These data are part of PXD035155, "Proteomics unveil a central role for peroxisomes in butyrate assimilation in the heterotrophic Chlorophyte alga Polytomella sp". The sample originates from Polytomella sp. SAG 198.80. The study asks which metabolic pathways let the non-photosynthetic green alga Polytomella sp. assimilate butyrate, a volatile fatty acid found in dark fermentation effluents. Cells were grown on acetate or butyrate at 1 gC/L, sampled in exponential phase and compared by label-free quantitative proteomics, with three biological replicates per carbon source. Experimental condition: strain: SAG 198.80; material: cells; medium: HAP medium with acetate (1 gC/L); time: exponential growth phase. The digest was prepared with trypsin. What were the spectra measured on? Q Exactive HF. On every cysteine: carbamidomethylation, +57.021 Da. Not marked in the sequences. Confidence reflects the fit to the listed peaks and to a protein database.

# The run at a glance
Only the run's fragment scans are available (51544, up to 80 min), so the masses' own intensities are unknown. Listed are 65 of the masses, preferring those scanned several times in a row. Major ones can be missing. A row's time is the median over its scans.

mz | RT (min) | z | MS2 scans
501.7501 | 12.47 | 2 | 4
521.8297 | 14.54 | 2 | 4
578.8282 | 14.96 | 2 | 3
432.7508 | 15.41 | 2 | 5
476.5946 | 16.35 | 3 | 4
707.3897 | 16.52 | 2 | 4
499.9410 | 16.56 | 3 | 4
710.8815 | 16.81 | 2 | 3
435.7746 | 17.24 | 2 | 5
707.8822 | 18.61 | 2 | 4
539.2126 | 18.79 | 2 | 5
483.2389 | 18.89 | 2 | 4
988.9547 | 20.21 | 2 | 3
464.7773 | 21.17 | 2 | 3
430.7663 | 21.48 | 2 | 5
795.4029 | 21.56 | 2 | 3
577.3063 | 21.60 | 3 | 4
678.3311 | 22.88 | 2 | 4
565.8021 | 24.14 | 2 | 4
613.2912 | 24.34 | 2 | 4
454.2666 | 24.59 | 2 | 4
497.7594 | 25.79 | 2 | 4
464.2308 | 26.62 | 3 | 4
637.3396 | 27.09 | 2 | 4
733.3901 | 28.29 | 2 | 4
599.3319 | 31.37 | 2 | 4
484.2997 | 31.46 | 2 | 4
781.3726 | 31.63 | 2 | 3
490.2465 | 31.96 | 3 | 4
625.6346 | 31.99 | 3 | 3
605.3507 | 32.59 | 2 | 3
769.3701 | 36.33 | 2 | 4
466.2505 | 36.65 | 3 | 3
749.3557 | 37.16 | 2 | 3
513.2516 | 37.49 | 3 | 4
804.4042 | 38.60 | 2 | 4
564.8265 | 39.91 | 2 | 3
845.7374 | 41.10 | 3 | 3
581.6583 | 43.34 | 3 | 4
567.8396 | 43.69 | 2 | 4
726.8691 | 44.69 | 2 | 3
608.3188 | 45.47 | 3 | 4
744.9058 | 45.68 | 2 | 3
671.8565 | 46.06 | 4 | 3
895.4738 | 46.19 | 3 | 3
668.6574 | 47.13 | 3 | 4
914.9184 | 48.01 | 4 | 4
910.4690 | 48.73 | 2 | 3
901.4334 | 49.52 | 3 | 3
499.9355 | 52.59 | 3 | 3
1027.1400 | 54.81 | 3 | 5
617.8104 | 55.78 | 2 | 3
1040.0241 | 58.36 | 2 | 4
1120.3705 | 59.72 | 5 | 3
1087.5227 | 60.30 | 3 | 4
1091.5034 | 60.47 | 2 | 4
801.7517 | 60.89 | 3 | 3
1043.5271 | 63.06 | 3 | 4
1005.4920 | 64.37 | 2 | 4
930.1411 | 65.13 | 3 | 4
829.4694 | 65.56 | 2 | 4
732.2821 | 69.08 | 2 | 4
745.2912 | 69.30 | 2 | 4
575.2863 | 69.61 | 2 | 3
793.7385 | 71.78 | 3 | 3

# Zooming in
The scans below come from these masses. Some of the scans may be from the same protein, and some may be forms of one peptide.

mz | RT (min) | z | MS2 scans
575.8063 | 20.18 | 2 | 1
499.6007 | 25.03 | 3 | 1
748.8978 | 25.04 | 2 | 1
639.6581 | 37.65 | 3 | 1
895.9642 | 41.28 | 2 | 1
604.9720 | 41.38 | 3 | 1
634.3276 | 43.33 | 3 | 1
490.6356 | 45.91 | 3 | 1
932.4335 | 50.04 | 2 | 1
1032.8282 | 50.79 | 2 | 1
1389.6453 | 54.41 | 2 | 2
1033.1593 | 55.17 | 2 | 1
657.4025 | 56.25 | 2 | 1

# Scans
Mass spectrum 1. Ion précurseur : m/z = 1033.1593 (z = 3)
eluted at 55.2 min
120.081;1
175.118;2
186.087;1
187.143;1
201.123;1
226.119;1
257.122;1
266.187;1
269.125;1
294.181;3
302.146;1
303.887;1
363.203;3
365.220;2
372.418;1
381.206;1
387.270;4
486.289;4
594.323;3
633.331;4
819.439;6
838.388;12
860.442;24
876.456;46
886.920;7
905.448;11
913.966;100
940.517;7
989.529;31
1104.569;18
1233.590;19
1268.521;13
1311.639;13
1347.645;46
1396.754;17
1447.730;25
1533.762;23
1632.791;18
Peaks accounted for: 175.118 is y(1); 387.270 is y(3); 633.331 is y(5); 819.439 is y(7); 876.456 is y(8); 989.529 is y(9); 1104.569 is y(10); 1233.590 is y(11); 1347.645 is y(12); 1533.762 is y(14); 913.966 is y(17)²⁺; 1268.521 is b(11); 905.448 is y(17)-NH3²⁺; 187.143 is a(2); 186.087 is int. AN; 294.181 is int. PPV; 594.323 is int. PPVSVN; 120.081 is imm. F
Likeliest peptide: TLANM(+15.99)TCQFANPPVSVNEDLGSVMDVIR selected as M+3 (strong)
From: threonine synthase (PPAR00522_LOCUS4653, A0A7S0UUJ2, Polytomella parva)

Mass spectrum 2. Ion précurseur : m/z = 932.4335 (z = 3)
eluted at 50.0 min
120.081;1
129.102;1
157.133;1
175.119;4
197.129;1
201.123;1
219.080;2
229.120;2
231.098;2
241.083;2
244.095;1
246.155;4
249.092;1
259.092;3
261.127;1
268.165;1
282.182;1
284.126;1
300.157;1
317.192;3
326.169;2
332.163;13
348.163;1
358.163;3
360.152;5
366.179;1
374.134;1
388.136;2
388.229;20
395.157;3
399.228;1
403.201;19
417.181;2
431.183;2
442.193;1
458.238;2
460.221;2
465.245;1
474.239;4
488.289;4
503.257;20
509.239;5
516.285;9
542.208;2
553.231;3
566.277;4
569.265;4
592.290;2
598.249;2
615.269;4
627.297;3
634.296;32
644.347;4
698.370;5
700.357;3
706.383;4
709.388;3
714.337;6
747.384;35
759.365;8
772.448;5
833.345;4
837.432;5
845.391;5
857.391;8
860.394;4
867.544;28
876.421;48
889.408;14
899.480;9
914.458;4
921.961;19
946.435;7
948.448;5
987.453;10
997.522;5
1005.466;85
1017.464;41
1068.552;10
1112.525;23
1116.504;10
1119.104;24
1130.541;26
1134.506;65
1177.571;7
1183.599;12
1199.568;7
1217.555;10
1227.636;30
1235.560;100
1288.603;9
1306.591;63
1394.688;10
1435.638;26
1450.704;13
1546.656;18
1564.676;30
Peaks accounted for: 175.119 is y(1); 246.155 is y(2); 317.192 is y(3); 388.229 is y(4); 503.257 is y(5); 634.296 is y(6); 747.384 is y(7); 876.421 is y(8); 1005.466 is y(9); 1134.506 is y(10); 1235.560 is y(11); 1306.591 is y(12); 1435.638 is y(13); 1564.676 is y(14); 332.163 is b(3); 403.201 is b(4); 516.285 is b(5); 644.347 is b(6); 759.365 is b(7); 1017.464 is b(10); 1130.541 is b(11); 987.453 is y(9)-H2O; 1116.504 is y(10)-H2O; 1217.555 is y(11)-H2O; 1546.656 is y(14)-H2O; 268.165 is b(3)-CH4SO; 157.133 is a(2); 488.289 is a(5); 201.123 is int. VE-CO; 219.080 is int. M(+15.99)A; 229.120 is int. VE; 231.098 is int. TE; 241.083 is int. EE-H2O; 244.095 is int. QD; 259.092 is int. EE; 261.127 is int. IM(+15.99); 358.163 is int. VEE; 388.136 is int. EEE; 460.221 is int. M(+15.99)ALQ
Likeliest peptide: AIM(+15.99)ALQDSNGLVEEATEEELMDAAAR selected as M+2 (very strong)
From: threonine synthase (PPAR00522_LOCUS4653, A0A7S0UUJ2, Polytomella parva)

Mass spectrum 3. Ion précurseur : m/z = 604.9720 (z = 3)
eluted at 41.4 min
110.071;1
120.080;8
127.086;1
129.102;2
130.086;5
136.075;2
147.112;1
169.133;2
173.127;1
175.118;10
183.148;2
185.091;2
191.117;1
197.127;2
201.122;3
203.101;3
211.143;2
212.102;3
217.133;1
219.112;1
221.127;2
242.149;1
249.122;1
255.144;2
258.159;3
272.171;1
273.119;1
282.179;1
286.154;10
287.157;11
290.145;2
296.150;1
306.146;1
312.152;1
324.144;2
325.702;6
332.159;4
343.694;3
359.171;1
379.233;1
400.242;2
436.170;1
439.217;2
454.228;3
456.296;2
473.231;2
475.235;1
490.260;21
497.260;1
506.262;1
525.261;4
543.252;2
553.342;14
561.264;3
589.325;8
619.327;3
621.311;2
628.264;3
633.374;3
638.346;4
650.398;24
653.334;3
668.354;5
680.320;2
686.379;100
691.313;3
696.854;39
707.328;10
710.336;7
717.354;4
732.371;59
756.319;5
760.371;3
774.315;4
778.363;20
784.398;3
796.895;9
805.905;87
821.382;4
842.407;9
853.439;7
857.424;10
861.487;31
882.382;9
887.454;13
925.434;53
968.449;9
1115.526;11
Peaks accounted for: 175.118 is y(1); 290.145 is y(2); 490.260 is y(4); 589.325 is y(5); 686.379 is y(6); 343.694 is y(6)²⁺; 653.334 is y(12)²⁺; 696.854 is y(13)²⁺; 732.371 is y(14)²⁺; 805.905 is y(15)²⁺; 203.101 is b(2); 273.119 is y(2)-NH3; 473.231 is y(4)-NH3; 796.895 is y(15)-H2O²⁺; 185.091 is b(2)-H2O; 332.159 is b(3)-H2O; 561.264 is b(6)-H2O; 169.133 is int. PV-CO; 173.127 is int. SI-CO; 191.117 is int. FA-CO; 197.127 is int. PV; 201.122 is int. SI; 219.112 is int. FA; 221.127 is int. TF-CO; 242.149 is int. IQ; 249.122 is int. TF; 306.146 is int. FAS; 120.080 is imm. F
Likeliest peptide: TTFASAIQIGDPVSIDR + a sodium ion in place of a proton (+21.982 Da) (site open) (strong)
From: threonine synthase (PPAR00522_LOCUS4653, A0A7S0UUJ2, Polytomella parva)

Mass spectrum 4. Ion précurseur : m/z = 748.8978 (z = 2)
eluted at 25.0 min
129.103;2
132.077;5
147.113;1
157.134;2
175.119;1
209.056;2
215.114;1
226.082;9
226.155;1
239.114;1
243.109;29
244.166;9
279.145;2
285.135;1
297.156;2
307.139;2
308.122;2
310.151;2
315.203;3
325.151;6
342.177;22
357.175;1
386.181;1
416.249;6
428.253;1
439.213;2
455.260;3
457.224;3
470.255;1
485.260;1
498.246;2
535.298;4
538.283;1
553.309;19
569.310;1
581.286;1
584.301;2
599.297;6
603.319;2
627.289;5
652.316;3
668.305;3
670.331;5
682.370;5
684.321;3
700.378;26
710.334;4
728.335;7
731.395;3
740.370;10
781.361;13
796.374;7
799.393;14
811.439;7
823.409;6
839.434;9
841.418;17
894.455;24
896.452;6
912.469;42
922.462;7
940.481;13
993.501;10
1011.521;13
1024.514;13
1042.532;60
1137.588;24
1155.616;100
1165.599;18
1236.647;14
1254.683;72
Peaks accounted for: 147.113 is y(1); 244.166 is y(2); 315.203 is y(3); 416.249 is y(4); 553.309 is y(5); 700.378 is y(6); 1042.532 is y(9); 1155.616 is y(10); 1254.683 is y(11); 243.109 is b(2); 342.177 is b(3); 455.260 is b(4); 584.301 is b(5); 129.103 is y(1)-H2O; 226.155 is y(2)-H2O; 535.298 is y(5)-H2O; 682.370 is y(6)-H2O; 1024.514 is y(9)-H2O; 569.310 is y(10)-H2O²⁺; 226.082 is b(2)-NH3; 325.151 is b(3)-NH3; 215.114 is a(2); 239.114 is int. HT; 285.135 is int. FH; 310.151 is int. HTA; 357.175 is int. LEN; 386.181 is int. FHT; 498.246 is int. NVFH
Likeliest peptide: NQVLENVFHTAPK (very strong)
From: Mitochondrial ATP synthase subunit ASA5 (E6PBK7, Polytomella parva)

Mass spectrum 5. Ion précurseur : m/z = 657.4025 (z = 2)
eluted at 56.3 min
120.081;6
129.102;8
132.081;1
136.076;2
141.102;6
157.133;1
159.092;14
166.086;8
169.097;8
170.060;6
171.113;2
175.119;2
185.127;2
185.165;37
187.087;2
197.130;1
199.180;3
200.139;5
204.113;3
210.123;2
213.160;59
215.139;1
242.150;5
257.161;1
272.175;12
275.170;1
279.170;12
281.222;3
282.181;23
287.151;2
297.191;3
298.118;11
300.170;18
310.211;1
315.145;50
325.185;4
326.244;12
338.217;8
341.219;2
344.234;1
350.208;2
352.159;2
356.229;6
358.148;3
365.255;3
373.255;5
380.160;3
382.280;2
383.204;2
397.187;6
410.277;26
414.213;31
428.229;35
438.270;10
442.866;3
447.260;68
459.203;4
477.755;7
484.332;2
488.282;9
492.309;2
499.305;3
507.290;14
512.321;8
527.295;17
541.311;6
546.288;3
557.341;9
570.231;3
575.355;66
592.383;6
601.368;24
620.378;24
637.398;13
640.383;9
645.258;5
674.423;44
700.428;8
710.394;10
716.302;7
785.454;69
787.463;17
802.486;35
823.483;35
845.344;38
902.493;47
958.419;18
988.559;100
Peaks accounted for: 166.086 is y(1); 279.170 is y(2); 350.208 is y(3); 447.260 is y(4); 575.355 is y(5); 674.423 is y(6); 802.486 is y(7); 988.559 is y(8); 213.160 is b(2); 326.244 is b(3); 512.321 is b(4); 640.383 is b(5); 785.454 is y(7)-NH3; 185.165 is a(2); 484.332 is a(4); 141.102 is int. PA-CO; 157.133 is int. AL-CO; 169.097 is int. PA; 185.127 is int. AL; 272.175 is int. IW-CO; 282.181 is int. PAL; 287.151 is int. WQ-CO; 297.191 is int. KPA; 300.170 is int. IW; 315.145 is int. WQ; 356.229 is int. QVK; 410.277 is int. KPAL; 414.213 is int. WQV; 428.229 is int. IWQ; 527.295 is int. IWQV; 541.311 is int. LIWQ; 120.081 is imm. F; 159.092 is imm. W
Likeliest peptide: VLIWQVKPALF (very strong)
From: Mitochondrial ATP synthase subunit ASA5 (E6PBK7, Polytomella parva)

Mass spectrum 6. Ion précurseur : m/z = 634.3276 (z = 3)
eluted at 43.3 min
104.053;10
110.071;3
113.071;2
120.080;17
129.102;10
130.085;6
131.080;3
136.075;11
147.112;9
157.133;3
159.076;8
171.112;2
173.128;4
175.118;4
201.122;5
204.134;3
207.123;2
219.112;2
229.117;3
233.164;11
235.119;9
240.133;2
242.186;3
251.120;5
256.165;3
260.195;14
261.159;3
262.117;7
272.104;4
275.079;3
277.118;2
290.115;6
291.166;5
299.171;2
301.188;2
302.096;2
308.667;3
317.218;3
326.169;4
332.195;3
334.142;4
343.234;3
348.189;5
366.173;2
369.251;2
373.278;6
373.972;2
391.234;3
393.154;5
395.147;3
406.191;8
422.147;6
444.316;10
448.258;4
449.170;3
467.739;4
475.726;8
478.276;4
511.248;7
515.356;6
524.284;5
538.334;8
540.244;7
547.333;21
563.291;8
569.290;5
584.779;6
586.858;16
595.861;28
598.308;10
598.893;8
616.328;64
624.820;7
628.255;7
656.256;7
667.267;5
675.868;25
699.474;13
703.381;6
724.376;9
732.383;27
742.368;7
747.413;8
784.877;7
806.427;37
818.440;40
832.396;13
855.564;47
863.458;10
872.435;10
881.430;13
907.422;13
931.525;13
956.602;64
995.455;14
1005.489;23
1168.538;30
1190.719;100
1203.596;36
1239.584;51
Peaks accounted for: 147.112 is y(1); 260.195 is y(2); 373.278 is y(3); 444.316 is y(4); 515.356 is y(5); 699.474 is y(7); 855.564 is y(9); 956.602 is y(10); 547.333 is y(11)²⁺; 1190.719 is y(12); 595.861 is y(12)²⁺; 675.868 is y(13)²⁺; 806.427 is y(15)²⁺; 159.076 is b(2); 290.115 is b(3); 129.102 is y(1)-H2O; 130.085 is y(1)-NH3; 242.186 is y(2)-H2O; 538.334 is y(11)-H2O²⁺; 586.858 is y(12)-H2O²⁺; 724.376 is y(14)-NH3²⁺; 272.104 is b(3)-H2O; 628.255 is b(12)-H2O²⁺; 131.080 is a(2); 262.117 is a(3); 171.112 is int. VA; 207.123 is int. PH-CO; 235.119 is int. PH; 256.165 is int. ALA; 275.079 is int. NC; 393.154 is int. MFN; 395.147 is int. CPH; 422.147 is int. FNC; 563.291 is int. PHTGVA; 104.053 is imm. M; 110.071 is imm. H; 120.080 is imm. F
Likeliest peptide: TGMFNCPHTGVALAALLK (very strong)
From: threonine synthase (PPAR00522_LOCUS4653, A0A7S0UUJ2, Polytomella parva)

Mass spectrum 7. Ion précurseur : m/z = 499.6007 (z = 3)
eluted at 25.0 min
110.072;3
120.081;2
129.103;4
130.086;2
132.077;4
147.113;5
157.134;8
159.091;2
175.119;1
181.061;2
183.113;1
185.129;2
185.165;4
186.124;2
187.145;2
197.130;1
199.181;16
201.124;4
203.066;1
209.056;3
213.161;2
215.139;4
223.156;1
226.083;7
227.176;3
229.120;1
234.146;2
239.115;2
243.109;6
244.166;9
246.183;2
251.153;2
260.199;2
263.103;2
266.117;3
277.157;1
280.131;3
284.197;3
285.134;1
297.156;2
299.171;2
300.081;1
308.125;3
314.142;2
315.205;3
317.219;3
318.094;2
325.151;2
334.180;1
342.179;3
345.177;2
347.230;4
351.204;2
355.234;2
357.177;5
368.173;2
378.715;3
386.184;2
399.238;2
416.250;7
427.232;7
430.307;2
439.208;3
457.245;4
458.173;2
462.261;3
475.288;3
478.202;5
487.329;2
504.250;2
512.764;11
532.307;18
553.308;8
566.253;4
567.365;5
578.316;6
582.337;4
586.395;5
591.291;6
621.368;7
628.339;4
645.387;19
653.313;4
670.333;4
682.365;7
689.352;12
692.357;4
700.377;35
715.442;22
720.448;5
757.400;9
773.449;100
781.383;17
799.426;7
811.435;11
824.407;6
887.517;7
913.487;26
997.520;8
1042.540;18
Same neutral mass as scan 4, at another charge and at about the same time. The peaks in common include that scan's b(3), y(1), y(2), y(3), y(4), y(5), y(6) and y(9).
Peaks accounted for: 147.113 is y(1); 244.166 is y(2); 315.205 is y(3); 416.250 is y(4); 553.308 is y(5); 277.157 is y(5)²⁺; 700.377 is y(6); 913.487 is y(8); 457.245 is y(8)²⁺; 1042.540 is y(9); 578.316 is y(10)²⁺; 243.109 is b(2); 342.179 is b(3); 129.103 is y(1)-H2O; 130.086 is y(1)-NH3; 682.365 is y(6)-H2O; 512.764 is y(9)-H2O²⁺; 226.083 is b(2)-NH3; 325.151 is b(3)-NH3; 357.177 is int. LEN; 368.173 is int. FHT-H2O; 386.184 is int. FHT; 110.072 is imm. H; 120.081 is imm. F
Likeliest peptide: NQVLENVFHTAPK (very strong)
From: Mitochondrial ATP synthase subunit ASA5 (E6PBK7, Polytomella parva)

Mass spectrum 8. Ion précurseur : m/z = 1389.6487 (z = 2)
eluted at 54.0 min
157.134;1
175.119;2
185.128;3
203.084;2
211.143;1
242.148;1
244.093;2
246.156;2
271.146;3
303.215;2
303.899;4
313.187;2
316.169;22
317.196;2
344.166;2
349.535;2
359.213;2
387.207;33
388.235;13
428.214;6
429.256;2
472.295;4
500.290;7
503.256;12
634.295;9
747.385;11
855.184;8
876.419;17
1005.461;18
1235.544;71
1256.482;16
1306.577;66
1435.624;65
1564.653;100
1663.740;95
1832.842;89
Peaks accounted for: 175.119 is y(1); 246.156 is y(2); 317.196 is y(3); 388.235 is y(4); 503.256 is y(5); 634.295 is y(6); 747.385 is y(7); 876.419 is y(8); 1005.461 is y(9); 1235.544 is y(11); 1306.577 is y(12); 1435.624 is y(13); 1564.653 is y(14); 1663.740 is y(15); 185.128 is b(2); 316.169 is b(3); 387.207 is b(4); 500.290 is b(5); 157.134 is a(2); 359.213 is a(4); 472.295 is a(5); 203.084 is int. MA; 242.148 is int. LQ; 244.093 is int. QD; 313.187 is int. ALQ; 428.214 is int. ALQD
Likeliest peptide: AIMALQDSNGLVEEATEEELMDAAAR selected as M+1 (moderate); AIMALQDSN(+0.98)GLVEEATEEELMDAAAR (very weak)
From: threonine synthase (PPAR00522_LOCUS4653, A0A7S0UUJ2, Polytomella parva)

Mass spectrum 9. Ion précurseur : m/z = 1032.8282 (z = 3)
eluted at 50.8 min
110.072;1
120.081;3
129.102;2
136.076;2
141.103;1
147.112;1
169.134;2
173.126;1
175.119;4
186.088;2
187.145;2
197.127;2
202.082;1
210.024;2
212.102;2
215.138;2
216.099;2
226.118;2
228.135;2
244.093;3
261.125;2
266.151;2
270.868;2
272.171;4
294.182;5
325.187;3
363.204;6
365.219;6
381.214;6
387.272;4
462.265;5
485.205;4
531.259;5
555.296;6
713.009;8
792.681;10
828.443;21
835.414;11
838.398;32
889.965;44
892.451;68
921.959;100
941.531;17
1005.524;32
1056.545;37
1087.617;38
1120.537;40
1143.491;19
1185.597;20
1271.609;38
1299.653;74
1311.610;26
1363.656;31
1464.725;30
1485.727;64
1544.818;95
Peaks accounted for: 175.119 is y(1); 387.272 is y(3); 892.451 is y(8); 1005.524 is y(9); 1363.656 is y(12); 921.959 is y(17)²⁺; 215.138 is b(2); 531.259 is b(5); 1299.653 is y(12)-CH4SO; 889.965 is y(17)-CH4SO²⁺; 197.127 is b(2)-H2O; 187.145 is a(2); 294.182 is int. PPV; 381.214 is int. PPVS; 120.081 is imm. F
Likeliest peptide: TLANMTCQFANPPVSVNEDLGSVM(+15.99)DVIR selected as M+2 (moderate); TLANMTCQFAN(+0.98)PPVSVNEDLGSVM(+15.99)DVIR selected as M+1 (very weak)
From: threonine synthase (PPAR00522_LOCUS4653, A0A7S0UUJ2, Polytomella parva)

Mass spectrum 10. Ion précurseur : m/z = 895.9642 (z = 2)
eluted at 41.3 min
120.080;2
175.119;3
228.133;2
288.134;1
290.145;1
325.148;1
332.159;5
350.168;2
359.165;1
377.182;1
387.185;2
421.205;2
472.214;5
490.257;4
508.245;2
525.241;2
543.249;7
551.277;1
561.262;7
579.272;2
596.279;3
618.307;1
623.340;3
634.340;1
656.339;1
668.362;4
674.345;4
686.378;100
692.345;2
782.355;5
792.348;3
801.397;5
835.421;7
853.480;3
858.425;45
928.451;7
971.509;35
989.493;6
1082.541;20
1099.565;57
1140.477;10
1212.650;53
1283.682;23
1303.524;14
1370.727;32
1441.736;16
Relative to scan 3, this peptide measures about 21.98 Da lighter. Recurring here: that scan's y(1), y(2), y(4) and y(6).
Peaks accounted for: 175.119 is y(1); 290.145 is y(2); 490.257 is y(4); 686.378 is y(6); 801.397 is y(7); 858.425 is y(8); 971.509 is y(9); 1099.565 is y(10); 1212.650 is y(11); 1283.682 is y(12); 1370.727 is y(13); 1441.736 is y(14); 350.168 is b(3); 421.205 is b(4); 508.245 is b(5); 579.272 is b(6); 692.345 is b(7); 668.362 is y(6)-H2O; 1082.541 is y(10)-NH3; 332.159 is b(3)-H2O; 561.262 is b(6)-H2O; 674.345 is b(7)-H2O; 551.277 is a(6); 377.182 is int. FASA; 120.080 is imm. F
Likeliest peptide: TTFASAIQIGDPVSIDR (very strong)
From: threonine synthase (PPAR00522_LOCUS4653, A0A7S0UUJ2, Polytomella parva)

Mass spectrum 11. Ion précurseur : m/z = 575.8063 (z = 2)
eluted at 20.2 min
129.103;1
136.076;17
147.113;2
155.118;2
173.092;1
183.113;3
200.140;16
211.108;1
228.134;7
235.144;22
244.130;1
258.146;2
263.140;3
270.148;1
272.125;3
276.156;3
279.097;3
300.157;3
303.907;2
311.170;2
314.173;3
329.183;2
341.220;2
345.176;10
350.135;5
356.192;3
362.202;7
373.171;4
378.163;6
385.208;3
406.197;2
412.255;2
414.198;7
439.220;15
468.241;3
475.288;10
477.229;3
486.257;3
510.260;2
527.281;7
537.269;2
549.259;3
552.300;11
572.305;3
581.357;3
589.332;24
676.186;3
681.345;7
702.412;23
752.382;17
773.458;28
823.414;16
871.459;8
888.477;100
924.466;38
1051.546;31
Peaks accounted for: 147.113 is y(1); 362.202 is y(3); 475.288 is y(4); 589.332 is y(5); 702.412 is y(6); 773.458 is y(7); 888.477 is y(8); 1051.546 is y(9); 263.140 is b(2); 378.163 is b(3); 129.103 is y(1)-H2O; 345.176 is y(3)-NH3; 572.305 is y(5)-NH3; 871.459 is y(8)-NH3; 235.144 is a(2); 200.140 is int. LN-CO; 228.134 is int. LN; 279.097 is int. YD; 300.157 is int. DAL; 311.170 is int. LQS-H2O; 329.183 is int. LQS; 341.220 is int. LNL; 350.135 is int. YDA; 356.192 is int. NLQ; 412.255 is int. ALNL; 414.198 is int. DALN; 136.076 is imm. Y
Likeliest peptide: VYDALNLQSK (very strong)
From: Mitochondrial ATP synthase subunit ASA5 (E6PBK7, Polytomella parva)

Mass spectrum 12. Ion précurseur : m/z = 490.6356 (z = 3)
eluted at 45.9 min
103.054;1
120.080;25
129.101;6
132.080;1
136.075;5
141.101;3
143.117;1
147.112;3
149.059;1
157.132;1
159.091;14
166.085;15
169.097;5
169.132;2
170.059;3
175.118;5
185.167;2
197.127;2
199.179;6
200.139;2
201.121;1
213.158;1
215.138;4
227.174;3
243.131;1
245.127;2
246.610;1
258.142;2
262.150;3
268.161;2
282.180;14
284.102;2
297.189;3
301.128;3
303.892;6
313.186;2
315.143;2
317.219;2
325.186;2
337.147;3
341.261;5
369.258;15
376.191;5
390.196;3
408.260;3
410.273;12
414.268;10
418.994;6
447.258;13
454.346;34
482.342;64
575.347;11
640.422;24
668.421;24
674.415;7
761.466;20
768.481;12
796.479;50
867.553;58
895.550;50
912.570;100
Compared with scan 5, this peptide measures about 156.09 Da heavier. The peaks in common include that scan's y(1), y(4), y(5) and y(6). Shifted by that mass: scan 5's b(2) to 369.258 (b(3) here), b(3) to 482.342 (b(4) here), b(4) to 668.421 (b(5) here), b(5) to 796.479 (b(6) here).
Peaks accounted for: 166.085 is y(1); 447.258 is y(4); 575.347 is y(5); 674.415 is y(6); 369.258 is b(3); 482.342 is b(4); 668.421 is b(5); 796.479 is b(6); 895.550 is b(7); 120.080 is b(2)-NH3²⁺; 341.261 is a(3); 454.346 is a(4); 640.422 is a(5); 768.481 is a(6); 867.553 is a(7); 141.101 is int. PA-CO; 169.097 is int. PA; 199.179 is int. LI-CO; 213.158 is int. VL; 227.174 is int. LI; 282.180 is int. PAL; 297.189 is int. KPA; 315.143 is int. WQ; 410.273 is int. KPAL; 159.091 is imm. W
Likeliest peptide: RVLIWQVKPALF (very strong)
From: Mitochondrial ATP synthase subunit ASA5 (E6PBK7, Polytomella parva)

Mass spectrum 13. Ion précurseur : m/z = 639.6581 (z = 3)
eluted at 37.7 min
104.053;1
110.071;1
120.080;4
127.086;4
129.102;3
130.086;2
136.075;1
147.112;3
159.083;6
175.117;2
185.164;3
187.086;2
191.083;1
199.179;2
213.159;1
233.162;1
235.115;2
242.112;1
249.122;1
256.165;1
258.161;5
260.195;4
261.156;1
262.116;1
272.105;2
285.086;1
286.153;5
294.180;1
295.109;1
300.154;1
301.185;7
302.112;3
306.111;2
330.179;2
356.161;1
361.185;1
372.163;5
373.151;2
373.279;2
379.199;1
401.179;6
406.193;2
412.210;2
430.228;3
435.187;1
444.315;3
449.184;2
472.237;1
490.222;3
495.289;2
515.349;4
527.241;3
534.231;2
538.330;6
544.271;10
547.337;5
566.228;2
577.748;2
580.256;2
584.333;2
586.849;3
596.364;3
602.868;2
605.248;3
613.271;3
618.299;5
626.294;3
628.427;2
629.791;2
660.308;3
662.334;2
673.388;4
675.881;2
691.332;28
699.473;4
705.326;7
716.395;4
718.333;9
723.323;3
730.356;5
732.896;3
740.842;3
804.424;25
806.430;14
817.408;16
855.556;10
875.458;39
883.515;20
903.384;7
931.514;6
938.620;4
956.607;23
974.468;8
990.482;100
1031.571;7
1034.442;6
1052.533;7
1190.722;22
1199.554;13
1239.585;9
Against scan 6, this peptide measures about 15.99 Da heavier. Shared peaks include that scan's y(5), y(7), y(9), y(10), y(11)²⁺, y(12), y(13)²⁺ and y(15)²⁺. Shifted by that mass: scan 6's b(3) to 306.111.
Peaks accounted for: 147.112 is y(1); 260.195 is y(2); 373.279 is y(3); 444.315 is y(4); 515.349 is y(5); 628.427 is y(6); 699.473 is y(7); 855.556 is y(9); 956.607 is y(10); 547.337 is y(11)²⁺; 1190.722 is y(12); 675.881 is y(13)²⁺; 732.896 is y(14)²⁺; 806.430 is y(15)²⁺; 306.111 is b(3); 129.102 is y(1)-H2O; 130.086 is y(1)-NH3; 538.330 is y(11)-H2O²⁺; 586.849 is y(12)-H2O²⁺; 242.112 is b(3)-CH4SO; 256.165 is int. ALA; 104.053 is imm. M; 110.071 is imm. H; 120.080 is imm. F
Likeliest peptide: TGM(+15.99)FNCPHTGVALAALLK (very strong)
From: threonine synthase (PPAR00522_LOCUS4653, A0A7S0UUJ2, Polytomella parva)

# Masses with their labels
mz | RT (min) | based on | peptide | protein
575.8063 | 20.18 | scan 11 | VYDALNLQSK | Mitochondrial ATP synthase subunit ASA5 (E6PBK7)
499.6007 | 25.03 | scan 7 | NQVLENVFHTAPK | Mitochondrial ATP synthase subunit ASA5 (E6PBK7)
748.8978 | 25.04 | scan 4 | NQVLENVFHTAPK | Mitochondrial ATP synthase subunit ASA5 (E6PBK7)
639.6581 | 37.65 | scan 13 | TGM(+15.99)FNCPHTGVALAALLK | threonine synthase (A0A7S0UUJ2)
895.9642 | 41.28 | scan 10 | TTFASAIQIGDPVSIDR | threonine synthase (A0A7S0UUJ2)
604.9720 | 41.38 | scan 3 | TTFASAIQIGDPVSIDR and a sodium ion in place of a proton (+21.982 Da), position not fixed by the fragments | threonine synthase (A0A7S0UUJ2)
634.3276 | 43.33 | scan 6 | TGMFNCPHTGVALAALLK | threonine synthase (A0A7S0UUJ2)
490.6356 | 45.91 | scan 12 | RVLIWQVKPALF | Mitochondrial ATP synthase subunit ASA5 (E6PBK7)
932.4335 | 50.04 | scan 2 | AIM(+15.99)ALQDSNGLVEEATEEELMDAAAR selected as M+2 | threonine synthase (A0A7S0UUJ2)
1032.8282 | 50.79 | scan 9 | TLANMTCQFANPPVSVNEDLGSVM(+15.99)DVIR selected as M+2 (uncertain) | threonine synthase (A0A7S0UUJ2)
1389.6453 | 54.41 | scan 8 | AIMALQDSNGLVEEATEEELMDAAAR selected as M+1 (uncertain) | threonine synthase (A0A7S0UUJ2)
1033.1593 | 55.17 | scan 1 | TLANM(+15.99)TCQFANPPVSVNEDLGSVMDVIR selected as M+3 | threonine synthase (A0A7S0UUJ2)
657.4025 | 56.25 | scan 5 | VLIWQVKPALF | Mitochondrial ATP synthase subunit ASA5 (E6PBK7)

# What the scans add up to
- Scans 1, 2, 3, 6, 8, 9, 10 and 13: 4 peptides of threonine synthase (PPAR00522_LOCUS4653, A0A7S0UUJ2, Polytomella parva). These scans cover residues 107-149, 153-170 and 205-232 of its 238 residues.
- Scans 4, 5, 7, 11 and 12: 4 peptides of Mitochondrial ATP synthase subunit ASA5 (E6PBK7, Polytomella parva). These scans cover residues 59-71 and 87-108 of its 108 residues.